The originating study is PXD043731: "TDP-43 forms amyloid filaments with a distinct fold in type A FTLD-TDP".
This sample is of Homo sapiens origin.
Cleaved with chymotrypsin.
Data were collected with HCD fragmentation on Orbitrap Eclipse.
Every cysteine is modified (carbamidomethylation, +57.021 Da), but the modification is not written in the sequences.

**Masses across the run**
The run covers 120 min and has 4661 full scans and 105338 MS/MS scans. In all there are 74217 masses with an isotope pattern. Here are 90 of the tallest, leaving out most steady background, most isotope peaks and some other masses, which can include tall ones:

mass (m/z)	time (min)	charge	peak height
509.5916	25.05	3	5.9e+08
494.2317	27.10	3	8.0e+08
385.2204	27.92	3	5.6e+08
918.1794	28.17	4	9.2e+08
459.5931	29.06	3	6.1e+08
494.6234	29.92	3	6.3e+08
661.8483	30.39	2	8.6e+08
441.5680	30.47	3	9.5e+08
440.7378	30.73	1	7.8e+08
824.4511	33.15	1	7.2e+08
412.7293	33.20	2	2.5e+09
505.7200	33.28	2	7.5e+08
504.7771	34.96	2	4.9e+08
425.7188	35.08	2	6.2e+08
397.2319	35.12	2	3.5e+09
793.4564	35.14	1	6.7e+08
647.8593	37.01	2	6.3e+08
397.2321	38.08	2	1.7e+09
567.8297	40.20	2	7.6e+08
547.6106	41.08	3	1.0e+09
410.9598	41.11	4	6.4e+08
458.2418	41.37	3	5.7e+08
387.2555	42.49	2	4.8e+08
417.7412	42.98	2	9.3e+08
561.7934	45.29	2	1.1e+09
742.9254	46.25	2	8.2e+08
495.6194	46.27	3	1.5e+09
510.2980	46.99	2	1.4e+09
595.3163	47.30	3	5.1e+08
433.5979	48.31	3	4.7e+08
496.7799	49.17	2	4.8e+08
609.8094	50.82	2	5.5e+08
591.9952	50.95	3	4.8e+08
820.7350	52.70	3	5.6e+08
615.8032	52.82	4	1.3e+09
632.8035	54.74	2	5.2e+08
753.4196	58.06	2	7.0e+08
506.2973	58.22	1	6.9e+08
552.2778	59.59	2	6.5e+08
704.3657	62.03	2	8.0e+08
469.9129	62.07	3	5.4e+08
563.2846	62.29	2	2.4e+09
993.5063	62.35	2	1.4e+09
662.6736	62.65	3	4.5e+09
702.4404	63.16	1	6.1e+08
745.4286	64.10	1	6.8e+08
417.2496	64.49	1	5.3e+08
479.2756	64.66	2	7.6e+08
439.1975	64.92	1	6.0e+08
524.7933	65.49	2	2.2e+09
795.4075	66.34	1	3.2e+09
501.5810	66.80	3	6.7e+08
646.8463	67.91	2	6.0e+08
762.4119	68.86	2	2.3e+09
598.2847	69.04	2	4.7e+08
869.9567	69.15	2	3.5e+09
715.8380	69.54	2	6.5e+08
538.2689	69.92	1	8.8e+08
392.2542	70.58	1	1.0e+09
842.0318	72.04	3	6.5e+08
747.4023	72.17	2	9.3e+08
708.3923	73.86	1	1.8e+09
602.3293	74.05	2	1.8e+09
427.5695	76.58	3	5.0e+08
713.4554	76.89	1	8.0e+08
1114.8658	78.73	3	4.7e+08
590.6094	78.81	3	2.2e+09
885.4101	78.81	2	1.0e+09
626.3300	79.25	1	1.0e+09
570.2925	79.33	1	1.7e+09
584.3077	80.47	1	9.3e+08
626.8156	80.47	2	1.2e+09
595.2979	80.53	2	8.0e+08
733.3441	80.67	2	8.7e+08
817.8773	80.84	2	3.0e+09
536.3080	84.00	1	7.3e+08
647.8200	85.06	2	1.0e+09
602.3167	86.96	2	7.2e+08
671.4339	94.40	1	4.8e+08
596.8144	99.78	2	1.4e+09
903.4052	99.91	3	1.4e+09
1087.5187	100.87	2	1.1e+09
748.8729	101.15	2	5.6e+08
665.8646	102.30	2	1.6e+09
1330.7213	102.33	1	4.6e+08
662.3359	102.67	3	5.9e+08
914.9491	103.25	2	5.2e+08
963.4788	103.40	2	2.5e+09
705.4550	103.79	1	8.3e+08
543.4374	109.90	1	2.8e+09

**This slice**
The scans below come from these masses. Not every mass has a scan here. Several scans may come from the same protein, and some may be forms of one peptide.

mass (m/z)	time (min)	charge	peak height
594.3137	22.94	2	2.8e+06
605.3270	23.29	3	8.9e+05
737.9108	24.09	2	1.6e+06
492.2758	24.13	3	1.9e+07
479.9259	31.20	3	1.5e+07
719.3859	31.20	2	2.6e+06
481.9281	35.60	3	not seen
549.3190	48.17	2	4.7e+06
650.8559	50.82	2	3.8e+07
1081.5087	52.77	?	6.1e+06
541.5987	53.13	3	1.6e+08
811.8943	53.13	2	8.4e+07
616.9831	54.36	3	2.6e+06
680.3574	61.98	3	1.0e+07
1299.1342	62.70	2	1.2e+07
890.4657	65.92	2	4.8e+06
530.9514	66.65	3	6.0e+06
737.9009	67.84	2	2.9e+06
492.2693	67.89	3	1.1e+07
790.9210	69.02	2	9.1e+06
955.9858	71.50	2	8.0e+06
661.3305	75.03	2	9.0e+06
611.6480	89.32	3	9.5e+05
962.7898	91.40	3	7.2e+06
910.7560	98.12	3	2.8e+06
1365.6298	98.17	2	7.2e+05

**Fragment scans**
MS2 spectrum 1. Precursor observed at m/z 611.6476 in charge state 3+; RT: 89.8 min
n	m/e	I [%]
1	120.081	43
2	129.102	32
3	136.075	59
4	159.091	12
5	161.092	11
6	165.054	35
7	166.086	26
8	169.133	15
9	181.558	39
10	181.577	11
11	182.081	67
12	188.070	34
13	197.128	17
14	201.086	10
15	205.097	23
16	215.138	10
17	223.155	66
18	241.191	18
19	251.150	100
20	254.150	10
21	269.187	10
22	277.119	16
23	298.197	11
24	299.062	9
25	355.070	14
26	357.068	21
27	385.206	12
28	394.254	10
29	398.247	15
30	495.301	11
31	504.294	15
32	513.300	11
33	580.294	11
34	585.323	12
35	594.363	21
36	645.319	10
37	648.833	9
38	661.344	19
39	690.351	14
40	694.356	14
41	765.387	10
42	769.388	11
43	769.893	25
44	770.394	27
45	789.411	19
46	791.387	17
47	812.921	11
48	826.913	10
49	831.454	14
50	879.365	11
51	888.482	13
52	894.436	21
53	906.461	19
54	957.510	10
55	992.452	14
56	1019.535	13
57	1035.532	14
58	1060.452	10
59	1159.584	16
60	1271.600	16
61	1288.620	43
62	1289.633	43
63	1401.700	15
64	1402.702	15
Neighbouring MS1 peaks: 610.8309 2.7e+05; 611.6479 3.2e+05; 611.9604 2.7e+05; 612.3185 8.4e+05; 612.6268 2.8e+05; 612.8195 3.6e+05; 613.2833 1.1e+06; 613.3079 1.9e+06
Suggested sequence: HLPGVGQNLQDHLEIY
Confidence: very likely
Assigned peaks:
imm. Y: 136.075
y1: 182.081
a2: 223.155
b2: 251.150
int PGV: 254.150
b5: 504.294
b11^2+: 580.294
b12^2+: 648.833
b14^2+: 769.893
b14^2+ iso1: 770.394
b11: 1159.584

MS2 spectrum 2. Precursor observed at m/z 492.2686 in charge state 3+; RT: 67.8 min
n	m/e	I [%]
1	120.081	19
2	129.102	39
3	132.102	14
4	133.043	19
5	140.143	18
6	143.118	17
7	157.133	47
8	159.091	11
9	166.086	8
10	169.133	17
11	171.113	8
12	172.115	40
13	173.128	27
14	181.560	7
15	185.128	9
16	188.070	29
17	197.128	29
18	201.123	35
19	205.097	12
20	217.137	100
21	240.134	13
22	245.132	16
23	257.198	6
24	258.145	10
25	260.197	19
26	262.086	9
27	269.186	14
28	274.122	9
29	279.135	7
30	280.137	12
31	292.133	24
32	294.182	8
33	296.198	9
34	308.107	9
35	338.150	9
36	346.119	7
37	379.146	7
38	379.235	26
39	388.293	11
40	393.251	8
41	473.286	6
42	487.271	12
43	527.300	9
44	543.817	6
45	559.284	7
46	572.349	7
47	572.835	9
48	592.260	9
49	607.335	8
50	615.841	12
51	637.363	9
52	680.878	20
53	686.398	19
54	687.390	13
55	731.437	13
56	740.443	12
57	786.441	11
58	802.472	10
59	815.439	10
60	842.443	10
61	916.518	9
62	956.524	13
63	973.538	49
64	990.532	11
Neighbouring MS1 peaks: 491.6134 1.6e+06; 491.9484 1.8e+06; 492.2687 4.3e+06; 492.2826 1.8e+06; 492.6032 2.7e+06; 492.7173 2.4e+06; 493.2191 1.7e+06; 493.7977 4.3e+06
Suggested sequence: MLSGIGNADDLKKL
Confidence: near certain
Assigned peaks:
y1: 132.102
a2: 217.137
int LSG-H2O: 240.134
b2: 245.132
int LSG: 258.145
y2: 260.197
y3: 388.293
y9^2+: 487.271
y10^2+: 543.817
b6: 559.284
y12-NH3^2+: 607.335
y12^2+: 615.841
y6: 731.437
y7: 802.472
y8: 916.518
y9: 973.538

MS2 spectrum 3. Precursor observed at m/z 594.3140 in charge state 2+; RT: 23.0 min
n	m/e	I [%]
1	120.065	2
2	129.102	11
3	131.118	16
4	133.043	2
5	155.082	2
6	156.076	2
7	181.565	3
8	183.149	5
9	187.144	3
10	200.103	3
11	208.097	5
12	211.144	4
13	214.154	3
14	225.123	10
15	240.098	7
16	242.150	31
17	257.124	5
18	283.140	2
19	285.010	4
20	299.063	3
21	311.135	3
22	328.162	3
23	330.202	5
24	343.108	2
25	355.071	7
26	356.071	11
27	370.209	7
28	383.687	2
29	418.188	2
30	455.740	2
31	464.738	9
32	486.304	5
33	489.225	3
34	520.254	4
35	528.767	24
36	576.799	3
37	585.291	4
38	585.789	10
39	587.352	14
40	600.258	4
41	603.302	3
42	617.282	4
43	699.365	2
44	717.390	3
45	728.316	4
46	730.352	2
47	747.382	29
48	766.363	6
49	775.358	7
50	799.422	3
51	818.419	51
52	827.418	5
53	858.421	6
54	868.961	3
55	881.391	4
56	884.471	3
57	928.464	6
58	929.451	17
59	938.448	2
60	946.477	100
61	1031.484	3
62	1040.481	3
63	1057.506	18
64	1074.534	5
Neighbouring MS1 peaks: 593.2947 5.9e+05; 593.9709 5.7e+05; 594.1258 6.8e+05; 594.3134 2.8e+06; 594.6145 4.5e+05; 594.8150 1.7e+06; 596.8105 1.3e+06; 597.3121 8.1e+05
Suggested sequence: IQQACTRPIT
Confidence: near certain
Assigned peaks:
y1: 120.065
imm. C(cam): 133.043
int PI-CO: 183.149
int QA: 200.103
int PI: 211.144
a2: 214.154
b2-NH3: 225.123
b2: 242.150
int QQ: 257.124
int QQA: 328.162
y3: 330.202
b3: 370.209
int CTR: 418.188
y8-H2O^2+: 464.738
y4: 486.304
int ACTR: 489.225
y9-H2O^2+: 528.767
y5: 587.352
y6-NH3: 730.352
y6: 747.382
y7: 818.419
b7: 858.421
y8-H2O: 928.464
y8-NH3: 929.451
b8-NH3: 938.448
y8: 946.477
y9-NH3: 1057.506
y9: 1074.534

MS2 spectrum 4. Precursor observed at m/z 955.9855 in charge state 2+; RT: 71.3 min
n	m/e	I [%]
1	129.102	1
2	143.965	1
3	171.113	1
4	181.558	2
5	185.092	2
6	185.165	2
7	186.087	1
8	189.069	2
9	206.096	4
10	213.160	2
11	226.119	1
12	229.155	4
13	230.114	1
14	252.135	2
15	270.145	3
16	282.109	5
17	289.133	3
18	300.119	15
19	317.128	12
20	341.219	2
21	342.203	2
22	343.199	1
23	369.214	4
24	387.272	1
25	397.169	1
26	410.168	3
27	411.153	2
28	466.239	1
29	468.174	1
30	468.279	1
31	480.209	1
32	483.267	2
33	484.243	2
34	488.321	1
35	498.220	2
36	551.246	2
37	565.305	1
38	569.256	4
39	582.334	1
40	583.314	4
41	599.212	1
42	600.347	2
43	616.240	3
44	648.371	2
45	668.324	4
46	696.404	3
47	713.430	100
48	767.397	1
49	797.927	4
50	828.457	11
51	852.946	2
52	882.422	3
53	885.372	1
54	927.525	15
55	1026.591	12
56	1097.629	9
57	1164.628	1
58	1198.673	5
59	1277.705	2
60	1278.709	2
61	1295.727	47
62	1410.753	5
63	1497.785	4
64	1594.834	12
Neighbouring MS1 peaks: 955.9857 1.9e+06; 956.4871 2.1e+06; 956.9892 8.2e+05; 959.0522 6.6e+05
Suggested sequence: MGQPSDPTAVVDPQTRVL
Confidence: near certain
Assigned peaks:
int AV: 171.113
int PS: 185.092
int GQ: 186.087
b2: 189.069
y2-H2O: 213.160
int QP: 226.119
int QT: 230.114
int PTA-H2O: 252.135
int PTA: 270.145
int PSD-H2O: 282.109
a3: 289.133
int PSD: 300.119
b3: 317.128
int PTAV: 369.214
y3: 387.272
int PSDP: 397.169
int PTAVV: 468.279
int PQTR: 483.267
y4: 488.321
int PSDPT: 498.220
int PSDPTA: 569.256
int PQTRV: 582.334
b6-NH3: 599.212
b6: 616.240
y12^2+: 648.371
y6-NH3: 696.404
y6: 713.430
y15^2+: 797.927
y7: 828.457
y16-H2O^2+: 852.946
b9: 885.372
y8: 927.525
y9: 1026.591
y10: 1097.629
y11: 1198.673
y12-H2O: 1277.705
y12-NH3: 1278.709
y12: 1295.727
y13: 1410.753
y14: 1497.785
y15: 1594.834

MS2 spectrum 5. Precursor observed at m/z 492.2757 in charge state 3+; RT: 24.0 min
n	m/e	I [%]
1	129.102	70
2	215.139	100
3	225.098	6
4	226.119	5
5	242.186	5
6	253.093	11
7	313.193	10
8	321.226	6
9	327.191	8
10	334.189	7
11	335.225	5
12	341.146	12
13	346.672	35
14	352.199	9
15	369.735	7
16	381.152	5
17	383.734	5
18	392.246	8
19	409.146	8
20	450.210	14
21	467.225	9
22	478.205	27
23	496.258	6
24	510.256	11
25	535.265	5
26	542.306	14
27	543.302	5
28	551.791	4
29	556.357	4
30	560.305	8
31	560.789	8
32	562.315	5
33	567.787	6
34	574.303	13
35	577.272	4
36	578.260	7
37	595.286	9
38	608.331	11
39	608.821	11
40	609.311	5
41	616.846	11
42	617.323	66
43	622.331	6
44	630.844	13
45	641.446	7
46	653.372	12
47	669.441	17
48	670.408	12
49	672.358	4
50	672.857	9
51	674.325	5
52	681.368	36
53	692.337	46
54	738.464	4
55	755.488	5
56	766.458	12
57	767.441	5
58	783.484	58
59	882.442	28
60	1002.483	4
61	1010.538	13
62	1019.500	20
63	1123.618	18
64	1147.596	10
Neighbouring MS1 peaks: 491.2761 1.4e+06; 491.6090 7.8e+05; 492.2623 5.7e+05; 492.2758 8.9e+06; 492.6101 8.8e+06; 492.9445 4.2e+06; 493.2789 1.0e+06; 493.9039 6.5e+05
Suggested sequence: LKLRSANPQDHPV
Confidence: near certain
Assigned peaks:
y2: 215.139
int DH-CO: 225.098
int PQ: 226.119
b2: 242.186
int DH: 253.093
y3-H2O: 334.189
b6^2+: 335.225
int PQD: 341.146
y6^2+: 346.672
y3: 352.199
int QDH: 381.152
b7-NH3^2+: 383.734
b7^2+: 392.246
y4: 467.225
int PQDH: 478.205
b10^2+: 562.315
y5-H2O: 577.272
y5-NH3: 578.260
y5: 595.286
y11^2+: 617.323
b11-NH3^2+: 622.331
b11^2+: 630.844
a6: 641.446
b6: 669.441
y12-H2O^2+: 672.358
y12-NH3^2+: 672.857
y6-H2O: 674.325
y12^2+: 681.368
y6: 692.337
a7: 755.488
b7-NH3: 766.458
b7: 783.484
b10: 1123.618

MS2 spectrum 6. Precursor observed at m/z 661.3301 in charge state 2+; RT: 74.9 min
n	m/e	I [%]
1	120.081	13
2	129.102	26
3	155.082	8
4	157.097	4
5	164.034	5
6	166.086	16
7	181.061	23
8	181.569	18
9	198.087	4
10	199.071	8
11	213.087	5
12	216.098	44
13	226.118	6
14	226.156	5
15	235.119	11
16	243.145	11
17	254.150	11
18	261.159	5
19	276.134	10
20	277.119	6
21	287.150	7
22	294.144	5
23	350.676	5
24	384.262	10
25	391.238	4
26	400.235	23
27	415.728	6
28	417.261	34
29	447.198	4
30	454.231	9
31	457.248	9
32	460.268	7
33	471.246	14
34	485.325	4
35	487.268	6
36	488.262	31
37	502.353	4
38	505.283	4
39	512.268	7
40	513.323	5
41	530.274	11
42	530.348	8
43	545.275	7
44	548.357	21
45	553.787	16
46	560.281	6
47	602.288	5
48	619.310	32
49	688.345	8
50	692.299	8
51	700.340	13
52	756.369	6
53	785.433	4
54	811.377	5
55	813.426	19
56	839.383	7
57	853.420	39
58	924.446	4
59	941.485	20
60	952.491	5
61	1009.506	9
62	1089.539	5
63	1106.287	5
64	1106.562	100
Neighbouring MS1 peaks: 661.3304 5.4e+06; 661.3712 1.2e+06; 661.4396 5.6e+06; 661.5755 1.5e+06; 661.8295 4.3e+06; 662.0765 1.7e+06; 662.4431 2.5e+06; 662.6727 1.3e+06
Suggested sequence: SQPGVPHPDIQF
Confidence: near certain
Assigned peaks:
imm. F: 120.081
y1: 166.086
b2-H2O: 198.087
b2-NH3: 199.071
b2: 216.098
int PGV: 254.150
y2-H2O: 276.134
y2-NH3: 277.119
y2: 294.144
int PHPD: 447.198
int PDIQ: 454.231
int PGVPH: 488.262
y10-NH3^2+: 545.275
y10^2+: 553.787
int PHPDI: 560.281
y5-NH3: 602.288
y5: 619.310
int PHPDIQ: 688.345
y6: 756.369
y7: 853.420
y8: 952.491
y9: 1009.506
y10-NH3: 1089.539
y10: 1106.562

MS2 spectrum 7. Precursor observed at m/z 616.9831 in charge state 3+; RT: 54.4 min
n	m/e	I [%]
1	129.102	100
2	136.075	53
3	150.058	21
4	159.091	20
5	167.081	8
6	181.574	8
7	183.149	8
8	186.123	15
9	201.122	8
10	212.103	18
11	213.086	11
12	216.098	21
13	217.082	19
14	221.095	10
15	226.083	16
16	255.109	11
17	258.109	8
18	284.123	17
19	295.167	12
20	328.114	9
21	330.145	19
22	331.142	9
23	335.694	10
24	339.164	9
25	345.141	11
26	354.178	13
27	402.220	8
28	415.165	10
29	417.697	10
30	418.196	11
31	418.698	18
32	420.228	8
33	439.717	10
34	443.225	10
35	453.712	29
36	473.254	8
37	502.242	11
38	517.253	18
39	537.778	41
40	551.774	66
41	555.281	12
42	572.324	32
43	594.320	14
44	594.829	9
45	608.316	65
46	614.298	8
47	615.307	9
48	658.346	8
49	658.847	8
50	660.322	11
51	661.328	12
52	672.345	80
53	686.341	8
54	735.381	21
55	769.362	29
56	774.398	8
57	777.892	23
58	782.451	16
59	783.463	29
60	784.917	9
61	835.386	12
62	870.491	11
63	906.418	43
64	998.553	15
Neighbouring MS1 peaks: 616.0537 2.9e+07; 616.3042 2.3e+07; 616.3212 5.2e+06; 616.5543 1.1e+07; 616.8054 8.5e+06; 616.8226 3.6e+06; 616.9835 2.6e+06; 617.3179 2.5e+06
Suggested sequence: RSANPQDHPVIQPNYL
Confidence: very likely
Assigned peaks:
imm. Y: 136.075
y2: 295.167
b8^2+: 453.712
b9^2+: 502.242
b10^2+: 551.774
b11^2+: 608.316
b12^2+: 672.345
b7: 769.362
b14^2+: 777.892
b8: 906.418

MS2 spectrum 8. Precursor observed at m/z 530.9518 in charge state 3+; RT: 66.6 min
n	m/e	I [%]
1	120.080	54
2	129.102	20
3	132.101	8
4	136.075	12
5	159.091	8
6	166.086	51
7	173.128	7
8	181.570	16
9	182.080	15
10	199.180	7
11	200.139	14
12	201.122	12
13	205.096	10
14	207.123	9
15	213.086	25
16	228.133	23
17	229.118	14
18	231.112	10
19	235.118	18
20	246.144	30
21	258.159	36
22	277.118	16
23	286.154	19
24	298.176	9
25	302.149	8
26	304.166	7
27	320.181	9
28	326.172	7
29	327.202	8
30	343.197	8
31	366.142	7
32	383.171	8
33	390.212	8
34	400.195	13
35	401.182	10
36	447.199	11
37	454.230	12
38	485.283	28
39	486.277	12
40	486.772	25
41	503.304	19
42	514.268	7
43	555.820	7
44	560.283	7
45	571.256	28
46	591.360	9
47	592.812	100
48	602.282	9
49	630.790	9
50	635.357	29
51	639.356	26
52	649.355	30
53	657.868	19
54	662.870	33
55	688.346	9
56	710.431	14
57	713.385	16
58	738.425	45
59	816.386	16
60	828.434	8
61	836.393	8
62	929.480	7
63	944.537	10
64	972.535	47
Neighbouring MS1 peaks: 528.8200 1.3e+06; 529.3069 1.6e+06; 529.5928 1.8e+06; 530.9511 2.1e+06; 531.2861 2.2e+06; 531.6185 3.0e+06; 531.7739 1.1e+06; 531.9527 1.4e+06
Suggested sequence: IRSQPGVPHPDIQF
Confidence: near certain
Assigned peaks:
imm. F: 120.080
y1: 166.086
int DI-CO: 201.122
int PH-CO: 207.123
int PD: 213.086
int DI: 229.118
int PH: 235.118
y2-NH3: 277.118
b6^2+: 320.181
int PDI: 326.172
int PHPD: 447.199
int PDIQ: 454.230
b4: 485.283
b9^2+: 486.772
int PHPDI: 560.283
b11^2+: 592.812
y5-NH3: 602.282
b6: 639.356
b12^2+: 649.355
a7: 710.431
b13^2+: 713.385
b7: 738.425
y7-NH3: 836.393
a9: 944.537
b9: 972.535

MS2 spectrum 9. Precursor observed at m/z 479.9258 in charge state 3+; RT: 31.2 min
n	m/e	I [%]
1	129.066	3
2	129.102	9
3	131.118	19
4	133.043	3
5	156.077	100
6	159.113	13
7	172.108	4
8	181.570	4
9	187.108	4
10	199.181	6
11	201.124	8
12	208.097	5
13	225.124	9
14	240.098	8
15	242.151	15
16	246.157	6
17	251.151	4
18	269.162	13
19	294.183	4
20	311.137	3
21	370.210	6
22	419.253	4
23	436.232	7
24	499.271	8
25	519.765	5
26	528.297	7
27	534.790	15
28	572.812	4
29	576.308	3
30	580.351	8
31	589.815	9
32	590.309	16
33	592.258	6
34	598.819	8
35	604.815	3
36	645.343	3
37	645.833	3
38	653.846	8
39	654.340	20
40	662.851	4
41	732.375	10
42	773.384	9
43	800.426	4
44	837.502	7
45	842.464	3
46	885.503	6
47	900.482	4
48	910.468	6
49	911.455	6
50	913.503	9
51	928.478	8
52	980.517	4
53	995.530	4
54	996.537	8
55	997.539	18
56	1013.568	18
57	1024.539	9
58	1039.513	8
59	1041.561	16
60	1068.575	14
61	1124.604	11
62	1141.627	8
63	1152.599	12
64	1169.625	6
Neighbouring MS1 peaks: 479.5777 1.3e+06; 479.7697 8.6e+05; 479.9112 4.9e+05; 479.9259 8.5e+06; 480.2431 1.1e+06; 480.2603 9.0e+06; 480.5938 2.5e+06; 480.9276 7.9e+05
Against scan 3, this peptide measures about 250.14 Da heavier. The peaks in common include that scan's b2 and b3. Moved by the same mass: scan 3's y3 to 580.351 (y5 here), y5 to 837.502 (y7 here), y6 to 997.539 (y8 here).
Suggested sequence: IQQACTRPITLH
Confidence: near certain
Assigned peaks:
imm. C(cam): 133.043
y1: 156.077
b2-NH3: 225.124
b2: 242.151
y2-H2O: 251.151
y2: 269.162
b3: 370.210
y7^2+: 419.253
y8^2+: 499.271
b9^2+: 534.790
b10-H2O^2+: 576.308
y5: 580.351
y10-H2O^2+: 589.815
y10-NH3^2+: 590.309
y10^2+: 598.819
y11-H2O^2+: 653.846
y11-NH3^2+: 654.340
y11^2+: 662.851
y7: 837.502
y8-NH3: 980.517
y8: 997.539
b9: 1068.575
a10: 1141.627
b10-NH3: 1152.599
b10: 1169.625

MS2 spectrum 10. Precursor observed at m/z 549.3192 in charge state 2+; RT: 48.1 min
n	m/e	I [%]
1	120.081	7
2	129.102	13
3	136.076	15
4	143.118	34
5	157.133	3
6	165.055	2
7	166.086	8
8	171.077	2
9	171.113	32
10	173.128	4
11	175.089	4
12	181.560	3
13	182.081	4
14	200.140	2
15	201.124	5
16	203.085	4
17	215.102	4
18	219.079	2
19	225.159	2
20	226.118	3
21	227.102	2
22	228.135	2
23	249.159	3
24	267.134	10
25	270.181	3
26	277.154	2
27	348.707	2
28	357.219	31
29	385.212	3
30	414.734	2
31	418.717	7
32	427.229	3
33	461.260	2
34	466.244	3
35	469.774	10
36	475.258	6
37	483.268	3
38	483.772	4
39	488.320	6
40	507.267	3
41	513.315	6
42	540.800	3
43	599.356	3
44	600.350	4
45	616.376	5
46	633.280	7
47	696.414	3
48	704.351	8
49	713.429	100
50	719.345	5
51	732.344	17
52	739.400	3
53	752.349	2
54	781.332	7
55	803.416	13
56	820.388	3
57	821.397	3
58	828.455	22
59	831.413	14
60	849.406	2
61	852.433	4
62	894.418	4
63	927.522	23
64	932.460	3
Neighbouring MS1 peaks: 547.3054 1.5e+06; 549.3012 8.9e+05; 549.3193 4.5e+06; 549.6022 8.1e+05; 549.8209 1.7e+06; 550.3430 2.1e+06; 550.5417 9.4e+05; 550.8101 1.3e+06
Compared with scan 4, this peptide measures about 813.33 Da lighter. Recurring here: scan 4's y4, y6, y7 and y8.
Suggested sequence: AVVDPQTRVL
Confidence: near certain
Assigned peaks:
a2: 143.118
b2: 171.113
int VD: 215.102
int PQ: 226.118
b3: 270.181
y6-NH3^2+: 348.707
y6^2+: 357.219
b4: 385.212
y7^2+: 414.734
b9-NH3^2+: 475.258
int PQTR: 483.268
b9^2+: 483.772
y4: 488.320
parent-NH3^2+: 540.800
y5-NH3: 599.356
y5: 616.376
y6: 713.429
y7: 828.455
y8: 927.522

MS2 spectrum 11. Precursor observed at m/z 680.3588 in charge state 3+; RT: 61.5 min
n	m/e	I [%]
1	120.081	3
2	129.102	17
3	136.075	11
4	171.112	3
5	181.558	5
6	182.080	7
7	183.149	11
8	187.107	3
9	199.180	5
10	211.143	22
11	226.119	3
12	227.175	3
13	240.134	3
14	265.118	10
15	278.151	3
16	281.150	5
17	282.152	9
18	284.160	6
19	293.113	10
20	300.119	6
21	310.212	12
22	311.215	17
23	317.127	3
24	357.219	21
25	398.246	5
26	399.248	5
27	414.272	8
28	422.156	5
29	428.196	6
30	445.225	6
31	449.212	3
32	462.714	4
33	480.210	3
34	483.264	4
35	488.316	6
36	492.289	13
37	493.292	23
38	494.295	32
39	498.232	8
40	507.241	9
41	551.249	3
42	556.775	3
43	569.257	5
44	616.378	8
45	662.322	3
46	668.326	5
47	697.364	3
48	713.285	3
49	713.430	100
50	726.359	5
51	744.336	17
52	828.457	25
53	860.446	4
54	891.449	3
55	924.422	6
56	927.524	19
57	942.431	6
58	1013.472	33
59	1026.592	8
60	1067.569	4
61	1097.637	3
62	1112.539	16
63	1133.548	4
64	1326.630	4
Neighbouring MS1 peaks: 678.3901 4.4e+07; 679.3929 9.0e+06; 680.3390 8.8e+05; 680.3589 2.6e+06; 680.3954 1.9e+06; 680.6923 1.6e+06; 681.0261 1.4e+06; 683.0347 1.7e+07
Against scan 4, the neutral mass is about 128.10 Da heavier. Shared peaks include scan 4's y4, y6, y7, y8, y9 and y10. Shifted by that mass: that scan's b3 to 445.225 (b4 here), b6 to 744.336 (b7 here), b9 to 1013.472 (b10 here).
Suggested sequence: KMGQPSDPTAVVDPQTRVL
Confidence: near certain
Assigned peaks:
int AV: 171.112
int QP: 226.119
int PSD: 300.119
int MGQ: 317.127
y6^2+: 357.219
b4-NH3: 428.196
b4: 445.225
b9-H2O^2+: 462.714
int PQTR: 483.264
y4: 488.316
b10-H2O^2+: 498.232
b10^2+: 507.241
b11^2+: 556.775
int PSDPTA: 569.257
y5: 616.378
y13-NH3^2+: 697.364
y6: 713.430
b7: 744.336
y7: 828.457
b9-H2O: 924.422
y8: 927.524
b9: 942.431
b10: 1013.472
y9: 1026.592
y10: 1097.637
b11: 1112.539
b13: 1326.630

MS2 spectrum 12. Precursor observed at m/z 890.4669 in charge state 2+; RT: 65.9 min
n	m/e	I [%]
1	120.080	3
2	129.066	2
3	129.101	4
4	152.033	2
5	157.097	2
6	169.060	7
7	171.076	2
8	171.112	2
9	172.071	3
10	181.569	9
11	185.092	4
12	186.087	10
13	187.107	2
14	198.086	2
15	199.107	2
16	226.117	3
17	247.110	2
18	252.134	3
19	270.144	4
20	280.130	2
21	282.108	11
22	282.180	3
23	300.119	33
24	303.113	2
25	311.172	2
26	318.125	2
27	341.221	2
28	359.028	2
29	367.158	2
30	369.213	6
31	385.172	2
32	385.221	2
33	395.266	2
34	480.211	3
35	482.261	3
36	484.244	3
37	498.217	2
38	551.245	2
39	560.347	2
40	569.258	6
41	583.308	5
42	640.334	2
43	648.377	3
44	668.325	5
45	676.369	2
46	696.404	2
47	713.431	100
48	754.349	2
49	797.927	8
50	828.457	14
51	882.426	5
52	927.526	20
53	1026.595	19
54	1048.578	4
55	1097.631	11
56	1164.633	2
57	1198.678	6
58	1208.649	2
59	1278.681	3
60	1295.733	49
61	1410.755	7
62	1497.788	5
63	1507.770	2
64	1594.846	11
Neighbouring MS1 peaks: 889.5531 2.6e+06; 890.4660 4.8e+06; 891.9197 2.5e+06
Against scan 4, the neutral mass is about 131.04 Da lighter. Recurring here: that scan's y9, y10, y11, y12, y13, y14, y15 and y15^2+. Shifted by that mass: scan 4's b3 to 186.087 (b2 here).
Suggested sequence: GQPSDPTAVVDPQTRVL
Confidence: near certain
Assigned peaks:
int PS-CO: 157.097
b2-NH3: 169.060
int AV: 171.112
int PS: 185.092
b2: 186.087
int PT: 199.107
int QP: 226.117
int PTA-H2O: 252.134
int PTA: 270.144
int PSD-H2O: 282.108
int PSD: 300.119
int PTAV: 369.213
int DPTA: 385.172
int PSDPT: 498.217
int PSDPTA: 569.258
int PTAVVD: 583.308
y6-NH3: 696.404
y6: 713.431
y15^2+: 797.927
y7: 828.457
y8: 927.526
y9: 1026.595
y10: 1097.631
y11: 1198.678
y12: 1295.733
y13: 1410.755
y14: 1497.788
y15: 1594.846

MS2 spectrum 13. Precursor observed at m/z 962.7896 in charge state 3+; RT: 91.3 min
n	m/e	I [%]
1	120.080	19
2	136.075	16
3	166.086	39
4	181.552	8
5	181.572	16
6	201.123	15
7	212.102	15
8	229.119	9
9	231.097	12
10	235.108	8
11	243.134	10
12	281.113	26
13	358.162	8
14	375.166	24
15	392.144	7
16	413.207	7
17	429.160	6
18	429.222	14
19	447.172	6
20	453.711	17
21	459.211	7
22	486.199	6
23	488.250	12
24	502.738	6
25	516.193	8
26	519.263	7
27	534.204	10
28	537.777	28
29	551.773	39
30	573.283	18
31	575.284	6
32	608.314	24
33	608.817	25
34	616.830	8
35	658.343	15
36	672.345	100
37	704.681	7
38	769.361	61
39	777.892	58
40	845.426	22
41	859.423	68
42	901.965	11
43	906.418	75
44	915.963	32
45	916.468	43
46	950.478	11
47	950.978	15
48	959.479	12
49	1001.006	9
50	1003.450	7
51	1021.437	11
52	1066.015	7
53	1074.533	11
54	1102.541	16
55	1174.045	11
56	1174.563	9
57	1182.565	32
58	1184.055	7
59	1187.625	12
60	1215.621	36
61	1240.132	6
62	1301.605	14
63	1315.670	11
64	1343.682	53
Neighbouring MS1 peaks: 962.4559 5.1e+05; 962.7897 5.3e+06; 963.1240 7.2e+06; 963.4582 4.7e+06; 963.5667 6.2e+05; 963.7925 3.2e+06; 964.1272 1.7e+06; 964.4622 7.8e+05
Against scan 7, the neutral mass is about 1037.42 Da heavier. Recurring here: that scan's b7, b8, b8^2+, b10^2+, b11^2+, b12^2+ and b14^2+.
Suggested sequence: RSANPQDHPVIQPNYLSTETDIEDF
Confidence: near certain
Assigned peaks:
imm. F: 120.080
imm. Y: 136.075
y1: 166.086
int LS: 201.123
int NP: 212.102
int DI: 229.119
int TE: 231.097
int IE: 243.134
y2: 281.113
int DIE: 358.162
int PNY: 375.166
y3-H2O: 392.144
b4: 429.222
int TETD: 447.172
b8^2+: 453.711
int ETDI: 459.211
int PNYL: 488.250
b10^2+: 551.773
int PNYLS: 575.284
b11^2+: 608.314
b11^2+ iso1: 608.817
b12^2+: 672.345
b7: 769.361
b14^2+: 777.892
b15^2+: 859.423
b8: 906.418
b16^2+: 915.963
b16^2+ iso1: 916.468
b17-H2O^2+: 950.478
b17-H2O^2+ iso1: 950.978
b17^2+: 959.479
b18-H2O^2+: 1001.006
b19-NH3^2+: 1066.015
b19^2+: 1074.533
b10: 1102.541
b21-NH3^2+: 1174.045
b21^2+: 1182.565
a11: 1187.625
b11: 1215.621
b12: 1343.682

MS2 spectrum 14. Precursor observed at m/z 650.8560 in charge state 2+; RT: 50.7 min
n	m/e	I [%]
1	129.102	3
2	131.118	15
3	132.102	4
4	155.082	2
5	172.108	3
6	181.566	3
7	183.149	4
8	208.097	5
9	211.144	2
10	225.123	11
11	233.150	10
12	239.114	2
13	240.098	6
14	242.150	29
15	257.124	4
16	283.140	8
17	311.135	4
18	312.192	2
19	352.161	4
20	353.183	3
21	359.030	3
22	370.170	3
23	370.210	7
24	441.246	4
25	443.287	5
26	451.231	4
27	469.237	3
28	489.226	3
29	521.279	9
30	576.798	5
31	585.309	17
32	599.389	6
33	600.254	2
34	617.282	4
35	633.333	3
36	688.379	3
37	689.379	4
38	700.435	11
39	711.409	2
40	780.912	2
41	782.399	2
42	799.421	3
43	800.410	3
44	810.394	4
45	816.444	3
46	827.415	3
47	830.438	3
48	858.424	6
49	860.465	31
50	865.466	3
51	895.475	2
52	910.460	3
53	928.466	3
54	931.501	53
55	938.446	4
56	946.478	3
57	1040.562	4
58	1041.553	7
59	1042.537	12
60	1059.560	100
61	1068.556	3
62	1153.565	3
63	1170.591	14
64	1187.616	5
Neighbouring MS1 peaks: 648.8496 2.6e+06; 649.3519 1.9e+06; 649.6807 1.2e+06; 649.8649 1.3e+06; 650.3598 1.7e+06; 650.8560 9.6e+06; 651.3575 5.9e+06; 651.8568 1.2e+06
Against scan 3, the neutral mass is about 113.08 Da heavier. The peaks in common include scan 3's b2, b3 and b7. Shifted by that mass: that scan's y1 to 233.150 (y2 here), y3 to 443.287 (y4 here), y4 to 599.389 (y5 here), y5 to 700.435 (y6 here), y6 to 860.465 (y7 here).
Suggested sequence: IQQACTRPITL
Confidence: near certain
Assigned peaks:
y1: 132.102
int PI-CO: 183.149
int PI: 211.144
b2-NH3: 225.123
y2: 233.150
b2: 242.150
int QQ: 257.124
int PIT: 312.192
b3-NH3: 353.183
b3: 370.210
b4: 441.246
y4: 443.287
b8-H2O^2+: 469.237
int ACTR: 489.226
y9-H2O^2+: 521.279
b10-NH3^2+: 576.798
b10^2+: 585.309
y5: 599.389
y6: 700.435
b7: 858.424
y7: 860.465
y8: 931.501
b8-NH3: 938.446
a9: 1040.562
y9-H2O: 1041.553
y9-NH3: 1042.537
y9: 1059.560
b9: 1068.556
y10-NH3: 1170.591
y10: 1187.616

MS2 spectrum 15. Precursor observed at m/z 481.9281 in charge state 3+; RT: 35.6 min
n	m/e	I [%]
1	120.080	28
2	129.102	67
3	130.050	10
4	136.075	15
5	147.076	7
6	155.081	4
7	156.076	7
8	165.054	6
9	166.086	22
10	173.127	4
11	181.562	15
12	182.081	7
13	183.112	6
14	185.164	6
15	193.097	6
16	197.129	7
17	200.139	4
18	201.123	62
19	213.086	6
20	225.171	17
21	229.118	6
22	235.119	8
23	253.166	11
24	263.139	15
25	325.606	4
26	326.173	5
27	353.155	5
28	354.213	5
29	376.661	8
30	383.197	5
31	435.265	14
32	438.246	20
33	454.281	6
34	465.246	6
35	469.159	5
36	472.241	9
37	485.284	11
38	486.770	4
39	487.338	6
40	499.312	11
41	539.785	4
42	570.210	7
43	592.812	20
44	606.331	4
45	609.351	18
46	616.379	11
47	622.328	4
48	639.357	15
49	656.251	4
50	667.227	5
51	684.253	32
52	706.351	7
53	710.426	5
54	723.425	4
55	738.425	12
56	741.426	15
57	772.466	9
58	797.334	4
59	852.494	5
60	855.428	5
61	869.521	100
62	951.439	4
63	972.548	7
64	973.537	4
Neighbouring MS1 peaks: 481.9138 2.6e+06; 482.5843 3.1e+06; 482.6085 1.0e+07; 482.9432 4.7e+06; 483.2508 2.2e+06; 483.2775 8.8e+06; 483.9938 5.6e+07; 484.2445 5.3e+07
Against scan 8, this peptide measures about 147.07 Da lighter. Recurring here: scan 8's b4, b6, b7, b9, b9^2+ and b11^2+.
Suggested sequence: IRSQPGVPHPDIQ
Confidence: near certain
Assigned peaks:
y1-NH3: 130.050
y1: 147.076
b2-NH3: 253.166
y4: 472.241
b4: 485.284
b9^2+: 486.770
b11^2+: 592.812
b6-NH3: 622.328
b6: 639.357
y6: 706.351
a7: 710.426
b7: 738.425
b9: 972.548

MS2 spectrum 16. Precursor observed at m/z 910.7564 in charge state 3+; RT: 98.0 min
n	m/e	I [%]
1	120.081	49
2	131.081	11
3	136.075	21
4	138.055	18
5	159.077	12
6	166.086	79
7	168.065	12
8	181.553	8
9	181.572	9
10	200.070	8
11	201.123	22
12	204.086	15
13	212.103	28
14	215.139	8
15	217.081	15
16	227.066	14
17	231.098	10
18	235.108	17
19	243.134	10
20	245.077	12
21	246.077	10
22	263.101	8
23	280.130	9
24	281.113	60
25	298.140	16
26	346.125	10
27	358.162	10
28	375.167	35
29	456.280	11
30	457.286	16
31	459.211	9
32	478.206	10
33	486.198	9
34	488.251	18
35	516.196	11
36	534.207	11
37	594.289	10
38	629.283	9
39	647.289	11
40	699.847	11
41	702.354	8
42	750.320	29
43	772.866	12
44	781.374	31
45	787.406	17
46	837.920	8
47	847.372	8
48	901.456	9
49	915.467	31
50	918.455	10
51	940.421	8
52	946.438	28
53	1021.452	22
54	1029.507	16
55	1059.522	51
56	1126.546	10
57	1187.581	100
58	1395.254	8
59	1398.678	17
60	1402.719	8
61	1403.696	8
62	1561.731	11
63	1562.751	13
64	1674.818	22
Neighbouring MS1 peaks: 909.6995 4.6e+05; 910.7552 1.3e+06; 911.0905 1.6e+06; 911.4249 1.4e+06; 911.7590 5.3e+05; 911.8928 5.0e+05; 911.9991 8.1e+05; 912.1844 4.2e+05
Relative to scan 13, the neutral mass is about 156.10 Da lighter. The peaks in common include scan 13's y1 and y2. Shifted by that mass, divided by the ion's charge: scan 13's b8 to 750.320 (b7 here), b10 to 946.438 (b9 here), b11 to 1059.522 (b10 here), b12 to 1187.581 (b11 here), b12^2+ to 594.289 (b11^2+ here).
Suggested sequence: SANPQDHPVIQPNYLSTETDIEDF
Confidence: very likely
Assigned peaks:
imm. F: 120.081
a2: 131.081
imm. Y: 136.075
b2: 159.077
y1: 166.086
int LS: 201.123
int NP: 212.103
int IE-CO: 215.139
int TD: 217.081
int ED-H2O: 227.066
int TE: 231.098
int IE: 243.134
int ED: 245.077
y2-H2O: 263.101
y2: 281.113
int ETD: 346.125
int DIE: 358.162
int PNY: 375.167
int ETDI: 459.211
int PQDH: 478.206
int PNYL: 488.251
b11^2+: 594.289
b13^2+: 699.847
b7: 750.320
b14-NH3^2+: 772.866
b14^2+: 781.374
b15^2+: 837.920
b8: 847.372
b9: 946.438
b10: 1059.522
b11: 1187.581
b13: 1398.678
b14: 1561.731
b15: 1674.818

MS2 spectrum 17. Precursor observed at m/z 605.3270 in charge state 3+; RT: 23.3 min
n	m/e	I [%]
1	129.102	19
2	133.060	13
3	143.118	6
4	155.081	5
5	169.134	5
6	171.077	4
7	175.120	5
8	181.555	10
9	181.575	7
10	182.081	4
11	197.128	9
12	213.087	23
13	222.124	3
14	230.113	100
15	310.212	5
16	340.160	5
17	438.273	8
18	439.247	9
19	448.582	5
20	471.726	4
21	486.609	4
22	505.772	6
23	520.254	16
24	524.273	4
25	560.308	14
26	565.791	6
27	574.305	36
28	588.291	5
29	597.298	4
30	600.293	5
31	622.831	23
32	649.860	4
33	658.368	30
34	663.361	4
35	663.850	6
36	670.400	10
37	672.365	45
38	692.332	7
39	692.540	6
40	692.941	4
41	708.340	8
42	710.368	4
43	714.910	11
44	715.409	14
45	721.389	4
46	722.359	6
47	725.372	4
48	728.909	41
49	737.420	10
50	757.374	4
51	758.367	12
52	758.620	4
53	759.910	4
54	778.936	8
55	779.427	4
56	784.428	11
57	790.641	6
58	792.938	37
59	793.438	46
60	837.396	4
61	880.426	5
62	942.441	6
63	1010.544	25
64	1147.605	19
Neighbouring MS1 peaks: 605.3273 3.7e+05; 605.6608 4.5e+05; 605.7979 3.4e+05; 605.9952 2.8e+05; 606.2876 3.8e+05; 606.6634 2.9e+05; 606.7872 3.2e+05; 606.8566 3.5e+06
Suggested sequence: KLRSANPQDHPVIQPN
Confidence: near certain
Assigned peaks:
y1: 133.060
int PV-CO: 169.134
int PV: 197.128
y2-NH3: 213.087
y2: 230.113
int PVI: 310.212
y3-H2O: 340.160
int PVIQ: 438.273
b9^2+: 505.772
y9^2+: 524.273
b10-NH3^2+: 565.791
b10^2+: 574.305
b11^2+: 622.831
b12-H2O^2+: 663.361
b12-NH3^2+: 663.850
b6: 670.400
b12^2+: 672.365
b13^2+: 728.909
b14-NH3^2+: 784.428
b14^2+: 792.938
b14^2+ iso1: 793.438
b9: 1010.544
b10: 1147.605

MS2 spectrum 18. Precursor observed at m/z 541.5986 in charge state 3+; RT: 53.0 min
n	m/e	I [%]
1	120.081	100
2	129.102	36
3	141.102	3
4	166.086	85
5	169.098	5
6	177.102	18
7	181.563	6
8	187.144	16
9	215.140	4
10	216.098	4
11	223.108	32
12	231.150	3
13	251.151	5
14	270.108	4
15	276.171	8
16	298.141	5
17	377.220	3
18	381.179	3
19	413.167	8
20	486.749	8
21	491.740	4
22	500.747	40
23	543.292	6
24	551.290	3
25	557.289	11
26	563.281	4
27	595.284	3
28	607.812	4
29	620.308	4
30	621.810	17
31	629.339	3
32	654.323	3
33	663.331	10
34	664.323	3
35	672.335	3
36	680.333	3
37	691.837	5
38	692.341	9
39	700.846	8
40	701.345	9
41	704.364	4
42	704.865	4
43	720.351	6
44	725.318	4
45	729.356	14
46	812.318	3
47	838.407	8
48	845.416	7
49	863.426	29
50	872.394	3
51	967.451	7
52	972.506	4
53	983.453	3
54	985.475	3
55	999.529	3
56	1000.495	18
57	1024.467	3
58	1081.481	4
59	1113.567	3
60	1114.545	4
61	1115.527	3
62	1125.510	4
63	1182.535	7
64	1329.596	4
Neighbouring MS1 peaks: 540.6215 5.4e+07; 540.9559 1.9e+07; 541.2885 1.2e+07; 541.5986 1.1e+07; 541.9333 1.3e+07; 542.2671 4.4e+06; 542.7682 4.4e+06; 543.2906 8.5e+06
Suggested sequence: KFTGEGATAHLETGGF
Confidence: near certain
Assigned peaks:
imm. F: 120.081
y1: 166.086
int TGG: 216.098
y2: 223.108
int HL: 251.151
b2: 276.171
b3: 377.220
y4: 381.179
b10-H2O^2+: 491.740
b10^2+: 500.747
b11^2+: 557.289
b5: 563.281
y12^2+: 595.284
b6: 620.308
b12^2+: 621.810
b13-H2O^2+: 663.331
b13^2+: 672.335
b14-H2O^2+: 691.837
b14^2+: 700.846
b14^2+ iso1: 701.345
b15-H2O^2+: 720.351
b15^2+: 729.356
b9-H2O: 845.416
b9: 863.426
b10-NH3: 983.453
y10-H2O: 985.475
b10: 1000.495
b11: 1113.567

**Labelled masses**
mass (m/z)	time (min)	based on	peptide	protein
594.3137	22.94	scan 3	IQQACTRPIT	CHDH
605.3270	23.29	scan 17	KLRSANPQDHPVIQPN	CHDH
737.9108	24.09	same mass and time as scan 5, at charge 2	LKLRSANPQDHPV	CHDH
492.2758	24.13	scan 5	LKLRSANPQDHPV	CHDH
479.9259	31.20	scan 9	IQQACTRPITLH	CHDH
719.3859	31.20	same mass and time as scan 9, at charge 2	IQQACTRPITLH	CHDH
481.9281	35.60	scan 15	IRSQPGVPHPDIQ	CHDH
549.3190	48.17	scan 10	AVVDPQTRVL	CHDH
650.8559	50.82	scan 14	IQQACTRPITL	CHDH
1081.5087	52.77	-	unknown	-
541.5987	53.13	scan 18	KFTGEGATAHLETGGF	CHDH
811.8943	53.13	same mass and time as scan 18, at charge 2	KFTGEGATAHLETGGF	CHDH
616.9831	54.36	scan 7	RSANPQDHPVIQPNYL	CHDH
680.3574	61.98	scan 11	KMGQPSDPTAVVDPQTRVL	CHDH
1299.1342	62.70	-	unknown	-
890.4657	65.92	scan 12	GQPSDPTAVVDPQTRVL	CHDH
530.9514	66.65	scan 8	IRSQPGVPHPDIQF	CHDH
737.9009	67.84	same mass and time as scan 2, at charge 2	MLSGIGNADDLKKL	CHDH
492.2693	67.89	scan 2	MLSGIGNADDLKKL	CHDH
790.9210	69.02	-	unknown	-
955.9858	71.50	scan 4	MGQPSDPTAVVDPQTRVL	CHDH
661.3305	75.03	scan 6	SQPGVPHPDIQF	CHDH
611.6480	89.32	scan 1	HLPGVGQNLQDHLEIY	CHDH
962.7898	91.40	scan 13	RSANPQDHPVIQPNYLSTETDIEDF	CHDH
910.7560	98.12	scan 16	SANPQDHPVIQPNYLSTETDIEDF	CHDH
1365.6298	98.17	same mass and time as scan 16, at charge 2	SANPQDHPVIQPNYLSTETDIEDF	CHDH

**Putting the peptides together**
- Scans 1, 2, 3, 4, 5, 6, 7, 8, 9, 10, 11, 12, 13, 14, 15, 16, 17 and 18: 18 peptides of Choline dehydrogenase, mitochondrial (CHDH, Q8NE62). These scans cover residues 306-319, 326-353, 371-400, 435-462 and 517-535 of its 594 residues.